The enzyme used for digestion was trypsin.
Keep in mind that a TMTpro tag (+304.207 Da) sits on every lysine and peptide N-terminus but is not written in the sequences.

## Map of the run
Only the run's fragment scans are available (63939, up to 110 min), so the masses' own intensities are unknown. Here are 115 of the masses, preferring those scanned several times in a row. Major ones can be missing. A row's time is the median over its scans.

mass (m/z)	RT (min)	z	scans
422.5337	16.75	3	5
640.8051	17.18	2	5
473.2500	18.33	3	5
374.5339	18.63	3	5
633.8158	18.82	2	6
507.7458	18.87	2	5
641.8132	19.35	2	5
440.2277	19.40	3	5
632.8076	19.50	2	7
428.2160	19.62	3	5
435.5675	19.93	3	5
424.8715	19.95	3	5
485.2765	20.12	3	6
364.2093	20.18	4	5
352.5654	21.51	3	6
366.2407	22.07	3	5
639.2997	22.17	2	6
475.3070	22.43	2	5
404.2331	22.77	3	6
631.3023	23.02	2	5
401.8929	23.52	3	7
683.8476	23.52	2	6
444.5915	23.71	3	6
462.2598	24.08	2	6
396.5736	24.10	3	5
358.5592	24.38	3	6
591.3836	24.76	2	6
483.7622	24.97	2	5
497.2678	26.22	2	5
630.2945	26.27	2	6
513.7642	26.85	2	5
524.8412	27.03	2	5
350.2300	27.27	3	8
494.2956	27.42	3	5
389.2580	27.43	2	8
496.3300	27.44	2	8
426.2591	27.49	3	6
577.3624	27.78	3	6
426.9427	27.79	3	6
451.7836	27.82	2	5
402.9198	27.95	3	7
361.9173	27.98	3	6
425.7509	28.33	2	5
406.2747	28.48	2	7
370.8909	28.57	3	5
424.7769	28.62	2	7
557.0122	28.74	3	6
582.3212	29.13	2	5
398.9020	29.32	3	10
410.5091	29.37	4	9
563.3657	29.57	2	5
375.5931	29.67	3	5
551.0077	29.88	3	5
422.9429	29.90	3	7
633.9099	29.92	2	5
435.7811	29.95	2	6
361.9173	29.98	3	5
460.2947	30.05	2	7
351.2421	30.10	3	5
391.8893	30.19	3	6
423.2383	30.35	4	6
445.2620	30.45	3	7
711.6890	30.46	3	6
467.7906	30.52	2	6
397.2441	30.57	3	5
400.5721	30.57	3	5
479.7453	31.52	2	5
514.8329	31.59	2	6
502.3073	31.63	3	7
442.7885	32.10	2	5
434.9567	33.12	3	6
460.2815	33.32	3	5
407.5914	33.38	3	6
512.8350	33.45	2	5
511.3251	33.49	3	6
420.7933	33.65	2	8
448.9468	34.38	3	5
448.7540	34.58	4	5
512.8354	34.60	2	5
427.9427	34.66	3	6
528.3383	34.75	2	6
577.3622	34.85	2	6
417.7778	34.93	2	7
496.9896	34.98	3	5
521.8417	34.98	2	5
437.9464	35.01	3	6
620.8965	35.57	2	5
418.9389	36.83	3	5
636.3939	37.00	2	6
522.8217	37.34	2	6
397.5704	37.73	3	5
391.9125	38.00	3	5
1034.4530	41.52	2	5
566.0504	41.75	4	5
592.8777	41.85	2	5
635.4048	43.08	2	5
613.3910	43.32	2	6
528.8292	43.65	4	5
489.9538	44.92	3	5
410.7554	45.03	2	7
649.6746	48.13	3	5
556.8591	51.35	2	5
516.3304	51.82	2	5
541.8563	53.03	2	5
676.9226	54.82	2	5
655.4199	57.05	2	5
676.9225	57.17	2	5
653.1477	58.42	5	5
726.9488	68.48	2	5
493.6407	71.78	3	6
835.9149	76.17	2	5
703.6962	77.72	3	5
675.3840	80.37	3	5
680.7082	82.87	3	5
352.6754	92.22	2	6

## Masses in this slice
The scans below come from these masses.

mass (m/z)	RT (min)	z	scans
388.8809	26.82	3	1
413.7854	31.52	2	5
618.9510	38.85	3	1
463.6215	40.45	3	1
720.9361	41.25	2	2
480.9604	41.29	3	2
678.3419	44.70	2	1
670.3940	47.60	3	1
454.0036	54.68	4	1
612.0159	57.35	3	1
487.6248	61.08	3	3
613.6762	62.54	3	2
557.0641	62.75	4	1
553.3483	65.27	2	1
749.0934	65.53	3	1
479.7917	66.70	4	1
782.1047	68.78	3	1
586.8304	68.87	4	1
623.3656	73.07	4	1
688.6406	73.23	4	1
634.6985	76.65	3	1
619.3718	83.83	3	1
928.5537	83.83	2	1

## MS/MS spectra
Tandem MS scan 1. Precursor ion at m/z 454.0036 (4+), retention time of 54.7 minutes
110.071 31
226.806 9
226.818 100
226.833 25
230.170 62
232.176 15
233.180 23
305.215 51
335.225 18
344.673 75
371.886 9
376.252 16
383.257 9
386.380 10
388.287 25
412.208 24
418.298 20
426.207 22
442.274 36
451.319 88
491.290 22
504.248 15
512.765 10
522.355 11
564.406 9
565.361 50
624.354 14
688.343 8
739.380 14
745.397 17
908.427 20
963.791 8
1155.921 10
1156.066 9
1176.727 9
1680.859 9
Top hit: HMDYGVQINK
Assignment confidence: 99%
Ion assignments:
mz,ion
110.07,immonium H
305.22,tag ion
344.67,b3++
426.21,b4++
442.27,b1
451.32,y1
504.25,b6++
565.36,y2
688.34,b3
908.43,b5

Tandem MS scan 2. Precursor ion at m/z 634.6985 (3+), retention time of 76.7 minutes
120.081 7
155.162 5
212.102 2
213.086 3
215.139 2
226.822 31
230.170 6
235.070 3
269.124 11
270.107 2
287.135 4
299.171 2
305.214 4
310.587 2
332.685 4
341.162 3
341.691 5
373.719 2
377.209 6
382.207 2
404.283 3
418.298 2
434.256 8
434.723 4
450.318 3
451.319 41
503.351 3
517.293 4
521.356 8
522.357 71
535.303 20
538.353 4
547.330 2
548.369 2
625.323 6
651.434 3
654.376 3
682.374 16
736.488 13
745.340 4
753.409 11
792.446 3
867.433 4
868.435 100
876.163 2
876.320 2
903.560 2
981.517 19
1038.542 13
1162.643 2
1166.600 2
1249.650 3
Top hit: ETFADIGQTLAK
Assignment confidence: 99%
Ion assignments:
mz,ion
120.08,immonium F
215.14,TL internal
269.12,GQT-H2O internal
287.14,GQT internal
299.17,IGQ internal
305.21,tag ion
434.26,b1
451.32,y1
517.29,b2-H2O
522.36,y2
535.30,b2
654.38,a3
682.37,b3
736.49,y4
753.41,b4
868.44,b5
903.56,y6-H2O
981.52,b6
1038.54,b7
1166.60,b8

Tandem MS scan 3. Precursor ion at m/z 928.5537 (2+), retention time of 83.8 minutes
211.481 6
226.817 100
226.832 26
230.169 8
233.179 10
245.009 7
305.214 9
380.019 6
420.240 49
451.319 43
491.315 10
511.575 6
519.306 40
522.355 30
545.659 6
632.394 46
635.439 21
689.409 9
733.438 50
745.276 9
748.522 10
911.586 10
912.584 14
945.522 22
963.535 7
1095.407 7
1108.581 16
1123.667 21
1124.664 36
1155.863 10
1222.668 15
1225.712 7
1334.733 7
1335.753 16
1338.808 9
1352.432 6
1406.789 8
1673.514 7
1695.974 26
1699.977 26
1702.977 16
Top hit: DVLTPDYLLAK
Assignment confidence: 99%
Ion assignments:
mz,ion
305.21,tag ion
420.24,b1
451.32,y1
491.32,a2
519.31,b2
522.36,y2
632.39,b3
635.44,y3
733.44,b4
748.52,y4
911.59,y5
945.52,b6
1108.58,b7
1123.67,y7

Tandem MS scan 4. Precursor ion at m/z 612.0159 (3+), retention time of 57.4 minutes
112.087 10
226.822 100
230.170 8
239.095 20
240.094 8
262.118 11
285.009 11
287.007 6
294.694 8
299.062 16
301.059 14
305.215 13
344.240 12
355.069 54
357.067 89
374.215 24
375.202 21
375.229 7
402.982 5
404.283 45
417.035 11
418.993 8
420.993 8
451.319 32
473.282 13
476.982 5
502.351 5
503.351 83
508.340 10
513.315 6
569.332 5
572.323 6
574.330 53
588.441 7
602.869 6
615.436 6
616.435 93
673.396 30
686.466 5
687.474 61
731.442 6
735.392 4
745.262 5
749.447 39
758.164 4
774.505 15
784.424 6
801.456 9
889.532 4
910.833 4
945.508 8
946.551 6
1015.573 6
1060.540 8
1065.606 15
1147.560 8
Top hit: VVLASNGSQVTVSP(+15.99)R
Assignment confidence: 40%
Alternative assignments: something unlisted, probability 60%
Ion assignments:
mz,ion
112.09,immonium R-NH3
305.22,tag ion
375.20,y3
404.28,b1
503.35,b2
588.44,a3
616.44,b3
687.47,b4
774.51,b5
1015.57,b8-NH3
1060.54,y10

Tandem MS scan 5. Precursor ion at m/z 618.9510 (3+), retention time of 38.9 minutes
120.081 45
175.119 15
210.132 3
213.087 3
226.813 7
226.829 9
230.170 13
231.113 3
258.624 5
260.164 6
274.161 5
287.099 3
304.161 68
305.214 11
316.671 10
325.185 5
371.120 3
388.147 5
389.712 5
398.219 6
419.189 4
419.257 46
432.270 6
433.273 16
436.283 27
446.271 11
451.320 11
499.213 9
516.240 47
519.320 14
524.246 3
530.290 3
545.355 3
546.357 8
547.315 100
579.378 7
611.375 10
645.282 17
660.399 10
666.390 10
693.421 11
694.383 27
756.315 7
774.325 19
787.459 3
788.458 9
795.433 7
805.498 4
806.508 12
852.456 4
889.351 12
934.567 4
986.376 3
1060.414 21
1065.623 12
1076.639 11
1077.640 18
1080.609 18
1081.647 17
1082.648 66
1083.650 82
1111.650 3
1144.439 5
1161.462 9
Top hit: NQFTGNDEEPDER
Assignment confidence: 99%
Ion assignments:
mz,ion
120.08,immonium F
175.12,y1
213.09,PD internal
258.62,y4++
287.10,GND internal
304.16,y2
305.21,tag ion
388.15,TGND internal
419.19,y3
419.26,b1
499.21,y4-NH3
516.24,y4
519.32,a2
530.29,b2-NH3
547.32,b2
645.28,y5
666.39,a3
694.38,b3
756.32,y6-H2O
774.33,y6
795.43,b4
852.46,b5
889.35,y7
986.38,y8-NH3
1060.41,y9
1144.44,y10-NH3
1161.46,y10
Likely interfering peptide: VAANAGK (2+), giving y1 451.32, b3 546.36, y3 579.38, b4 660.40, y4 693.42, b6 788.46

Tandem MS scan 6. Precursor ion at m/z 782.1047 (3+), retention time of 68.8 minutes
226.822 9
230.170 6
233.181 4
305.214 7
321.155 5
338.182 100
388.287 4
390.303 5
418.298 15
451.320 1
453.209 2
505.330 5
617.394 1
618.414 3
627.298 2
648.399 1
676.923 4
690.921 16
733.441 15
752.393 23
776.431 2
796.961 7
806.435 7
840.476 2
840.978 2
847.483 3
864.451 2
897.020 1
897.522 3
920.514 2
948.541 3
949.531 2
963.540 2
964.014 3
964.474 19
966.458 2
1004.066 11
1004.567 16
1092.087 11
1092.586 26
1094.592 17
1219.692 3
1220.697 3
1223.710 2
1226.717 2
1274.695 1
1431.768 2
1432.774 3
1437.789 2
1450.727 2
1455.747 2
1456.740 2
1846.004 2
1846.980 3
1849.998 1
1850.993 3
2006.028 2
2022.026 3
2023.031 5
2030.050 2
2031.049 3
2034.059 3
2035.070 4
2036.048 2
Top hit: LSLDNTKPDSIVDYR
Assignment confidence: 99%
Ion assignments:
mz,ion
305.21,tag ion
321.16,y2-NH3
338.18,y2
390.30,a1
418.30,b1
453.21,y3
505.33,b2
618.41,b3
627.30,PDSIVD internal
648.40,NTK internal
690.92,b7++
733.44,b4
752.39,y6
776.43,prec-NH3+++
796.96,b9++
806.44,y11++
840.48,b10++
840.98,b10++ isotope
847.48,b5
897.02,b11++
897.52,b11++ isotope
964.01,y14++
964.47,y8
1004.07,b13++
1004.57,b13++ isotope

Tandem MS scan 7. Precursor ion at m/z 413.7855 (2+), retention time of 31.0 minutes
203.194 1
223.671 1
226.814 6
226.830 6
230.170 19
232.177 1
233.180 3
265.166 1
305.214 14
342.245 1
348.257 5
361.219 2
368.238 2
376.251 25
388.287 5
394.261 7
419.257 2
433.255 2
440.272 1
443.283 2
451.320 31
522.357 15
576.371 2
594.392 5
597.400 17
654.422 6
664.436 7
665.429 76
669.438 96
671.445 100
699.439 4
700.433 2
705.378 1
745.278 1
Top hit: none found

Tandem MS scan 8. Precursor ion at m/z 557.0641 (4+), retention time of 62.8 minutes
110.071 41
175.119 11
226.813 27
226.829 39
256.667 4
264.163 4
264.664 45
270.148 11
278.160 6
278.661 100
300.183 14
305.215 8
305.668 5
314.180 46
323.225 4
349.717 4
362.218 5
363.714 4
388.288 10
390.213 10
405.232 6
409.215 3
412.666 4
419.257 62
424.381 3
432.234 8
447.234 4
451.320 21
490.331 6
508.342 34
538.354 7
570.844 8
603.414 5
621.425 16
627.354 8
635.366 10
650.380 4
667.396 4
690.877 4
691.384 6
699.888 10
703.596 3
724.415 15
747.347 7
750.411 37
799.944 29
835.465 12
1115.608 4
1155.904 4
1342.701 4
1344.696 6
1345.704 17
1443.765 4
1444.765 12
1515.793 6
Top hit: NHAVTEEIKYWAR
Assignment confidence: 99%
Ion assignments:
mz,ion
110.07,immonium H
175.12,y1
270.15,b2-NH3++
278.66,b2++
305.22,tag ion
305.67,b3-NH3++
314.18,b3++
363.71,b4++
405.23,b5-H2O++
419.26,b1
432.23,y3
570.84,y6++
627.35,b3
635.37,y7++
690.88,y8-H2O++
691.38,y8-H2O++ isotope
699.89,y8++
750.41,y9++
799.94,y10++
835.47,y11++

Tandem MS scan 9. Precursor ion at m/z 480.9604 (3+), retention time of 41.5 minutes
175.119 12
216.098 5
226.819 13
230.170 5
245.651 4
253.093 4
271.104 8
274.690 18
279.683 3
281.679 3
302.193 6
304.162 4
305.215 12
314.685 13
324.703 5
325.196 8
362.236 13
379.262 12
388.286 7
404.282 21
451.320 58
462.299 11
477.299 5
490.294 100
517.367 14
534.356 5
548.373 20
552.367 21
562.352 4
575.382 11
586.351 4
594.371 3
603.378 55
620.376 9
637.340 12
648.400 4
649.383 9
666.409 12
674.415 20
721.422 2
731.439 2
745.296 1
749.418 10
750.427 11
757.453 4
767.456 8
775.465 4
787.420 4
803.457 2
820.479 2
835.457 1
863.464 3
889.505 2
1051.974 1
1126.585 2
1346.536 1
Top hit: GQLATNTK
Assignment confidence: 99%
Ion assignments:
mz,ion
216.10,TN internal
305.22,tag ion
324.70,y3-H2O++
325.20,y3-NH3++
362.24,b1
451.32,y1
462.30,a2
490.29,b2
534.36,y2-H2O
552.37,y2
575.38,a3
586.35,b3-NH3
603.38,b3
648.40,y3-H2O
649.38,y3-NH3
666.41,y3
674.42,b4
750.43,y4-NH3
757.45,b5-H2O
767.46,y4
775.47,b5
820.48,y5-H2O
889.51,b6

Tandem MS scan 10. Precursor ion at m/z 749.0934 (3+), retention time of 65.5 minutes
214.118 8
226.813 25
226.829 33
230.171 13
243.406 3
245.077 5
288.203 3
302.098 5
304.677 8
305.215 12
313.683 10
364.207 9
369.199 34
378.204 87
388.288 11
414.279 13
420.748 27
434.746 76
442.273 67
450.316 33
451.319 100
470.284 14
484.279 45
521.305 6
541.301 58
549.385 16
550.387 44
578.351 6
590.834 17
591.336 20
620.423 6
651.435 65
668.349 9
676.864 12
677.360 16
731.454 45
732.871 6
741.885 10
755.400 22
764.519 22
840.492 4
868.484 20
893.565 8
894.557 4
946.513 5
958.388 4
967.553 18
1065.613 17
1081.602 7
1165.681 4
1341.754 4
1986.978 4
Top hit: HPSEIVNVGDEITVK
Assignment confidence: 99%
Ion assignments:
mz,ion
214.12,VN internal
245.08,DE internal
302.10,GDE internal
304.68,b3-H2O++
305.22,tag ion
313.68,b3++
369.20,b4-H2O++
378.20,b4++
414.28,a1
434.75,b5++
442.27,b1
451.32,y1
484.28,b6++
541.30,b7++
550.39,y2
590.83,b8++
591.34,b8++ isotope
651.44,y3
668.35,b10-NH3++
676.86,b10++
677.36,b10++ isotope
732.87,b11-NH3++
755.40,b4
764.52,y4
840.49,a5
868.48,b5
893.57,y5
967.55,b6
1065.61,y7
1081.60,b7

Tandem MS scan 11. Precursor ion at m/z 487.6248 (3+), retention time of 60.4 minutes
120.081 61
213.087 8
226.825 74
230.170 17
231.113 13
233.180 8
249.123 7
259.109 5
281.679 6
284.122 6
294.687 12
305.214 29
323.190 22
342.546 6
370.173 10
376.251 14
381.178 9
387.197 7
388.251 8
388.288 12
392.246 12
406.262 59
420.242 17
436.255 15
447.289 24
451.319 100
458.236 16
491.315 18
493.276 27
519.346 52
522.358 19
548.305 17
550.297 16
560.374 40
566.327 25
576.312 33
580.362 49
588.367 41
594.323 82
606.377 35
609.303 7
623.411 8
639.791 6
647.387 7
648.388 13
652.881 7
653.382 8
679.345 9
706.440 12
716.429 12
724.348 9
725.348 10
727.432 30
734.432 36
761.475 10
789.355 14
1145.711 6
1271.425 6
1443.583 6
Top hit: TLSQFEK
Assignment confidence: 98%
Ion assignments:
mz,ion
120.08,immonium F
281.68,y2-H2O++
305.21,tag ion
406.26,b1
451.32,y1
519.35,b2
580.36,y2
588.37,b3-H2O
606.38,b3
706.44,a4
716.43,b4-H2O
727.43,y3
734.43,b4

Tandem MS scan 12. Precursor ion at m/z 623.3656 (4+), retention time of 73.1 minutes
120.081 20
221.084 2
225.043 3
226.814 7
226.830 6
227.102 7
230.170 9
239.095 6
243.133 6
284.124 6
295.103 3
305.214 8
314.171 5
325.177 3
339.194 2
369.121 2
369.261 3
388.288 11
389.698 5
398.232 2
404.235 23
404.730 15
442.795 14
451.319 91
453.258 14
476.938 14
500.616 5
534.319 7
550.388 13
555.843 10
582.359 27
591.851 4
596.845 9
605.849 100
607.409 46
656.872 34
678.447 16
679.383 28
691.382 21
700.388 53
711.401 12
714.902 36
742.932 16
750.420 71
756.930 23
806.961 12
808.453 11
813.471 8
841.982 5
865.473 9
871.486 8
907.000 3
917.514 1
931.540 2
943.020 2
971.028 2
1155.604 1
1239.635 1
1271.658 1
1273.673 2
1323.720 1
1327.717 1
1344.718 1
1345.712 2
Top hit: GTADEKFAALEAAGVK
Assignment confidence: 99%
Ion assignments:
mz,ion
120.08,immonium F
243.13,LE internal
305.21,tag ion
314.17,ALE internal
451.32,y1
534.32,b3
550.39,y2
596.85,b6-H2O++
605.85,b6++
607.41,y3
678.45,y4
679.38,b7++
714.90,b8++
750.42,b9++
806.96,b10++
871.49,b11++
907.00,b12++
971.03,b14++

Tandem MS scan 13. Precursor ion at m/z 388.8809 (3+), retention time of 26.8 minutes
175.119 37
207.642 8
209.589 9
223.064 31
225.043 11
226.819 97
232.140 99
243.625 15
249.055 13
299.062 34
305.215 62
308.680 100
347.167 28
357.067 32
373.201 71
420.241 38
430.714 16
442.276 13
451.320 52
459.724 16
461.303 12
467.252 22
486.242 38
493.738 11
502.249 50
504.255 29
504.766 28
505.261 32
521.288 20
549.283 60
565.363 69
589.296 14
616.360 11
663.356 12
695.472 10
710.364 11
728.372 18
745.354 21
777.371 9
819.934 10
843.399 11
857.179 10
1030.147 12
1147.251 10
Top hit: DELRDGR
Assignment confidence: 85%
Alternative assignments: something unlisted, probability 15%
Ion assignments:
mz,ion
175.12,y1
232.14,y2
243.63,y4-NH3++
305.22,tag ion
308.68,y5++
347.17,y3
373.20,y6++
420.24,b1
467.25,b5++
486.24,y4-NH3
521.29,a2
549.28,b2
728.37,y6-NH3

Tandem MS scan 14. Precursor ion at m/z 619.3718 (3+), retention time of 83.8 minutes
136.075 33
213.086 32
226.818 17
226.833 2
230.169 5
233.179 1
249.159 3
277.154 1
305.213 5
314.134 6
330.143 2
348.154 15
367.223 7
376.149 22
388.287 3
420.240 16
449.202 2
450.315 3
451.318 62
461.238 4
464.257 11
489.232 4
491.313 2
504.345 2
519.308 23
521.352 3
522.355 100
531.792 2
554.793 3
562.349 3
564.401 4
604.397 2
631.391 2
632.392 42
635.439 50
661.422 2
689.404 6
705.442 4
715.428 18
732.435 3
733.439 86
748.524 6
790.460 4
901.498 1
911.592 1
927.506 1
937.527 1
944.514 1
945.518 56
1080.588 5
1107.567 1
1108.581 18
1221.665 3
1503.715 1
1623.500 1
Same neutral mass as scan 3, in a different charge state and at about the same time. Shared peaks include that scan's b4, b6, b7, y1, y2, y3, y4 and y5.
Top hit: DVLTPDYLLAK
Assignment confidence: 99%
Ion assignments:
mz,ion
136.08,immonium Y
213.09,PD internal
249.16,YL-CO internal
277.15,YL internal
305.21,tag ion
314.13,TPD internal
376.15,PDY internal
420.24,b1
451.32,y1
489.23,PDYL internal
491.31,a2
504.35,y2-H2O
519.31,b2
522.36,y2
604.40,a3
632.39,b3
635.44,y3
705.44,a4
715.43,b4-H2O
733.44,b4
748.52,y4
911.59,y5
927.51,b6-H2O
945.52,b6
1080.59,a7
1108.58,b7
1221.67,b8

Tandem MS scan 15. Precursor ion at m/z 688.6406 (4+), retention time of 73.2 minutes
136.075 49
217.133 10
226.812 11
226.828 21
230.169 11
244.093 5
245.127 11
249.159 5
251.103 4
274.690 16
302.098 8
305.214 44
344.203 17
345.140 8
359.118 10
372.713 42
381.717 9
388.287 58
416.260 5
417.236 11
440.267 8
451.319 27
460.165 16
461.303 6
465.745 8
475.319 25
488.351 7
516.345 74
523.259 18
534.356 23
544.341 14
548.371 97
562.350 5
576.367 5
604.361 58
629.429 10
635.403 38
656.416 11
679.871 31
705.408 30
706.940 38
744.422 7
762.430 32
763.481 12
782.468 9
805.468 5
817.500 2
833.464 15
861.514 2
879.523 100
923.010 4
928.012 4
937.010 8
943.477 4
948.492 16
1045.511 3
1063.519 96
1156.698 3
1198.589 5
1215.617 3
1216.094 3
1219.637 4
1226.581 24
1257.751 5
Top hit: GLETGADDYITKPFSPK
Assignment confidence: 99%
Ion assignments:
mz,ion
136.08,immonium Y
217.13,PF-CO internal
244.09,GAD internal
245.13,PF internal
274.69,y2++
302.10,ADD internal
305.21,tag ion
345.14,TGAD internal
359.12,GADD internal
440.27,y5++
451.32,y1
475.32,b2
516.35,TK-H2O internal
534.36,TK internal
548.37,y2
576.37,a3
604.36,b3
635.40,y3
656.42,y6++
705.41,b4
706.94,y7++
744.42,b5-H2O
762.43,b5
763.48,y8++
782.47,y4
805.47,a6
833.46,b6
861.51,y5-H2O
879.52,y5
928.01,b12-H2O++
937.01,b12++
948.49,b7
1045.51,b8-H2O
1063.52,b8
1198.59,a9
1226.58,b9

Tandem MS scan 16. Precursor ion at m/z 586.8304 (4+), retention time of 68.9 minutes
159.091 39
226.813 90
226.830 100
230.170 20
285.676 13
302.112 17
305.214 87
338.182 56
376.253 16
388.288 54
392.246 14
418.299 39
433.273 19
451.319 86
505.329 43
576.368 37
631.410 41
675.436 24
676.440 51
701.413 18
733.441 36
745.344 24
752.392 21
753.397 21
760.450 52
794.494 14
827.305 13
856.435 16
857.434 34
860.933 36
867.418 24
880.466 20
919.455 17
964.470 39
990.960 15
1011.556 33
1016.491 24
The same neutral mass as scan 6, in a different charge state and at about the same time. Shared peaks include that scan's b1, b2, b4, y2, y6 and y8.
Top hit: LSLDNTKPDSIVDYR
Assignment confidence: 99%
Ion assignments:
mz,ion
305.21,tag ion
338.18,y2
418.30,b1
505.33,b2
733.44,b4
752.39,y6
867.42,y7
964.47,y8

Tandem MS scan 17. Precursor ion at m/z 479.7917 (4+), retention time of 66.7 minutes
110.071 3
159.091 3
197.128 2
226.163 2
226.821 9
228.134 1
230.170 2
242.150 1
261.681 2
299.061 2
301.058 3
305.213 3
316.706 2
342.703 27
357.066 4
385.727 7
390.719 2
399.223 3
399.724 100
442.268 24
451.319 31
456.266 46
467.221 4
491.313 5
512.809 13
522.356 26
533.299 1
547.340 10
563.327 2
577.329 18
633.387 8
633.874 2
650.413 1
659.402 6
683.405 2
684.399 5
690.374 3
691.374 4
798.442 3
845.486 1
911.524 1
Top hit: LEHNIIELQAK
Assignment confidence: 99%
Ion assignments:
mz,ion
110.07,immonium H
226.16,y1++
228.13,NI internal
242.15,LQ internal
261.68,y2++
305.21,tag ion
342.70,b3++
390.72,b4-H2O++
399.72,b4++
451.32,y1
456.27,b5++
512.81,b6++
522.36,y2
547.34,b2
577.33,b7++
633.39,y3-NH3
633.87,b8++
650.41,y3
684.40,b3
798.44,b4
911.52,b5

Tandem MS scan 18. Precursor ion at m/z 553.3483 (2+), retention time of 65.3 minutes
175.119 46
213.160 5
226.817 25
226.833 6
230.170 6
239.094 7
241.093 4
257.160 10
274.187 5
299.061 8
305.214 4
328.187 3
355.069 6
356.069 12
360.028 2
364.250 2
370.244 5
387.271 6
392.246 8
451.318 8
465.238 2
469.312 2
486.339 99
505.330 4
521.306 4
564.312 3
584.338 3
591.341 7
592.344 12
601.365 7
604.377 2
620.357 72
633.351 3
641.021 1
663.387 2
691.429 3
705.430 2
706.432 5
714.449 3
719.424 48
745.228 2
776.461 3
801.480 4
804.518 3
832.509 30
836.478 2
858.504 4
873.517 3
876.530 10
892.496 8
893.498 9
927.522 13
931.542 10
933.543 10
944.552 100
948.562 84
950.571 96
Top hit: SLDVLVR
Assignment confidence: 99%
Ion assignments:
mz,ion
175.12,y1
213.16,VL internal
257.16,y2-NH3
274.19,y2
305.21,tag ion
328.19,LDV internal
364.25,a1
370.24,y3-NH3
387.27,y3
392.25,b1
469.31,y4-NH3
486.34,y4
505.33,b2
584.34,y5-NH3
601.37,y5
620.36,b3
691.43,a4
714.45,y6
719.42,b4
804.52,a5
832.51,b5

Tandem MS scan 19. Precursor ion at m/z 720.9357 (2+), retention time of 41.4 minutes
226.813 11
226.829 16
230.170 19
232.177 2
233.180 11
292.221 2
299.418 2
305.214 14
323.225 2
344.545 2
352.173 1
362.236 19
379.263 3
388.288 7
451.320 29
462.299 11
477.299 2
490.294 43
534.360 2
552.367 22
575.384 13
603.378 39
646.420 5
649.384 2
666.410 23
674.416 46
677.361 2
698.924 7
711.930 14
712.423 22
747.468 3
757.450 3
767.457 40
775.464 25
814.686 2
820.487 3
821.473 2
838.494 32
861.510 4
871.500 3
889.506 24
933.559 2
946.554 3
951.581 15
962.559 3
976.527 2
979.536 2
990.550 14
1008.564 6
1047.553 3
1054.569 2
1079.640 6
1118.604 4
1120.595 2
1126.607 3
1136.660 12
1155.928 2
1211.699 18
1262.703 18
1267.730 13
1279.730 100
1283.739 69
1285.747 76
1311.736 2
Same neutral mass as scan 9, in a different charge state and at about the same time. The peaks in common include scan 9's b3, b4, b5, b6, y1, y2, y3 and y4.
Top hit: GQLATNTK
Assignment confidence: 99%
Ion assignments:
mz,ion
305.21,tag ion
362.24,b1
451.32,y1
462.30,a2
490.29,b2
534.36,y2-H2O
552.37,y2
575.38,a3
603.38,b3
646.42,a4
649.38,y3-NH3
666.41,y3
674.42,b4
711.93,prec-H2O++
712.42,prec-NH3++
747.47,a5
757.45,b5-H2O
767.46,y4
775.46,b5
820.49,y5-H2O
821.47,y5-NH3
838.49,y5
861.51,a6
871.50,b6-H2O
889.51,b6
933.56,y6-H2O
951.58,y6
962.56,a7
990.55,b7
1079.64,y7

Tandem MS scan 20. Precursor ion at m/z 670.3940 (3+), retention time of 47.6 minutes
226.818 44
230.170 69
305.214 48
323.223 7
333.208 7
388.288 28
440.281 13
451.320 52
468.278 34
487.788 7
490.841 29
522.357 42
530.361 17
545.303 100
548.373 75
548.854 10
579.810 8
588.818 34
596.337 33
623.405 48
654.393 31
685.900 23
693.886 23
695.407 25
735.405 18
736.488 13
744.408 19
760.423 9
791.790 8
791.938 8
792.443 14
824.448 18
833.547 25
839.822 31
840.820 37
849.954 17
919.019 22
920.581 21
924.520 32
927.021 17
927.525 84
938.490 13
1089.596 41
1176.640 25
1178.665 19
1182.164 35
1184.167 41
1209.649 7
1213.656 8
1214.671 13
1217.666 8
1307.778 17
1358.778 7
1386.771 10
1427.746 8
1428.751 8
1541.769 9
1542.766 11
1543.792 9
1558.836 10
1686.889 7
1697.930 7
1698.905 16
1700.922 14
Top hit: RIQGQSDSPLTAK
Assignment confidence: 99%
Ion assignments:
mz,ion
305.21,tag ion
451.32,y1
487.79,b6++
522.36,y2
545.30,b7++
579.81,b8-H2O++
588.82,b8++
623.41,y3
693.89,b10++
735.41,b11-H2O++
736.49,y4
744.41,b11++
833.55,y5
920.58,y6
1089.60,b7
1358.78,a10
1386.77,b10

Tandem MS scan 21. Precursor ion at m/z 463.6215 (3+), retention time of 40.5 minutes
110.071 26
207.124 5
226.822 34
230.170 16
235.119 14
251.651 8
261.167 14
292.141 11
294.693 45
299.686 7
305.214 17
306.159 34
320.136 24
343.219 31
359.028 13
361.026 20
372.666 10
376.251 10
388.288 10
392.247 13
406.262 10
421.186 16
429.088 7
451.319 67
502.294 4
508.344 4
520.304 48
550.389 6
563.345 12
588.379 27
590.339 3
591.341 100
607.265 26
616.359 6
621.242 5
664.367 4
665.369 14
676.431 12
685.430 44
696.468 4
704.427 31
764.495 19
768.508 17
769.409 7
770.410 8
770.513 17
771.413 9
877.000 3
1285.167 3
Top hit: SQAIPHK
Assignment confidence: 98%
Ion assignments:
mz,ion
110.07,immonium H
207.12,PH-CO internal
235.12,PH internal
294.69,y2++
305.21,tag ion
343.22,y3++
392.25,b1
451.32,y1
502.29,b2-H2O
520.30,b2
563.35,a3
588.38,y2
591.34,b3
676.43,a4
685.43,y3
704.43,b4

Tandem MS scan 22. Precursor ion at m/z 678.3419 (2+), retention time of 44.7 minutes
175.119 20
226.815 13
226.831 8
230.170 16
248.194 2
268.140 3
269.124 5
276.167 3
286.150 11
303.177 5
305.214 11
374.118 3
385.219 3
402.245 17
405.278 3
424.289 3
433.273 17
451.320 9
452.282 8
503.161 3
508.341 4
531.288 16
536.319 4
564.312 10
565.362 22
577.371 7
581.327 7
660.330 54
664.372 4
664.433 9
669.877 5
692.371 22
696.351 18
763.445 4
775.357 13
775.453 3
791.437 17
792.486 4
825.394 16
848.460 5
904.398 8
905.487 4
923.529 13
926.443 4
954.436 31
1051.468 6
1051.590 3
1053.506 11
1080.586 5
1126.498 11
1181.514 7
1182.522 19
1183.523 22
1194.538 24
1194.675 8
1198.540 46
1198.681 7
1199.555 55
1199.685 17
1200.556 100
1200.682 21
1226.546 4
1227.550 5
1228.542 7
Top hit: FQ(+0.98)DEEVQR
Assignment confidence: 99%
Ion assignments:
mz,ion
175.12,y1
286.15,y2-NH3
303.18,y2
305.21,tag ion
374.12,Q(+0.98)DE internal
385.22,y3-NH3
402.25,y3
424.29,a1
452.28,b1
503.16,Q(+0.98)DEE internal
531.29,y4
581.33,b2
660.33,y5
696.35,b3
775.36,y6
825.39,b4
904.40,y7
926.44,a5
954.44,b5
1053.51,b6

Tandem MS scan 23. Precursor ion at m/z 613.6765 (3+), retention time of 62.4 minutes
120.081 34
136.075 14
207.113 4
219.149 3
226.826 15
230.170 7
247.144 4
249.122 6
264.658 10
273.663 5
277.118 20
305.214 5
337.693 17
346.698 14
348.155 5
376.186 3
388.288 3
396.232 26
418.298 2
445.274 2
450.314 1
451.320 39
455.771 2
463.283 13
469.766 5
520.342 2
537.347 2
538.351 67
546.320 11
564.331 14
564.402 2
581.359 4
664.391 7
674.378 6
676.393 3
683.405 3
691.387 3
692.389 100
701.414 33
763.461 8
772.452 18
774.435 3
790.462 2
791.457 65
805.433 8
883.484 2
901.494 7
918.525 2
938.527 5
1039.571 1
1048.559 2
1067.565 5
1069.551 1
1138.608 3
Top hit: GTTQVFEAYSK
Assignment confidence: 99%
Ion assignments:
mz,ion
120.08,immonium F
136.08,immonium Y
219.15,VF-CO internal
247.14,VF internal
249.12,FE-CO internal
277.12,FE internal
305.21,tag ion
348.16,FEA internal
376.19,VFE internal
445.27,b2-H2O
451.32,y1
463.28,b2
520.34,y2-H2O
538.35,y2
546.32,b3-H2O
564.33,b3
664.39,a4
674.38,b4-H2O
683.41,y3-H2O
692.39,b4
701.41,y3
763.46,a5
772.45,y4
774.44,b5-NH3
791.46,b5
883.48,y5-H2O
901.49,y5
938.53,b6
1039.57,a7
1048.56,y6
1067.57,b7
1138.61,b8

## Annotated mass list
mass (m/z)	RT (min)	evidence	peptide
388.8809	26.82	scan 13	DELRDGR
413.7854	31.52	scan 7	not assigned
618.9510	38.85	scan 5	NQFTGNDEEPDER
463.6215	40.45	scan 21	SQAIPHK
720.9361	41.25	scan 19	GQLATNTK
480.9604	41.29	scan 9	GQLATNTK
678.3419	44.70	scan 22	FQ(+0.98)DEEVQR
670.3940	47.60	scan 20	RIQGQSDSPLTAK
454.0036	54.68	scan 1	HMDYGVQINK
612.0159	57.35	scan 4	VVLASNGSQVTVSP(+15.99)R (only a guess)
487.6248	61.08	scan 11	TLSQFEK
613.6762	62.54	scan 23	GTTQVFEAYSK
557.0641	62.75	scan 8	NHAVTEEIKYWAR
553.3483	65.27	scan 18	SLDVLVR
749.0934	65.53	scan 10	HPSEIVNVGDEITVK
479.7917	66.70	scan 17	LEHNIIELQAK
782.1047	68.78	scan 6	LSLDNTKPDSIVDYR
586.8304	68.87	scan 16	LSLDNTKPDSIVDYR
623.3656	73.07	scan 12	GTADEKFAALEAAGVK
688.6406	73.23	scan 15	GLETGADDYITKPFSPK
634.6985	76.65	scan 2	ETFADIGQTLAK
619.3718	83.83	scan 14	DVLTPDYLLAK
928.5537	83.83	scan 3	DVLTPDYLLAK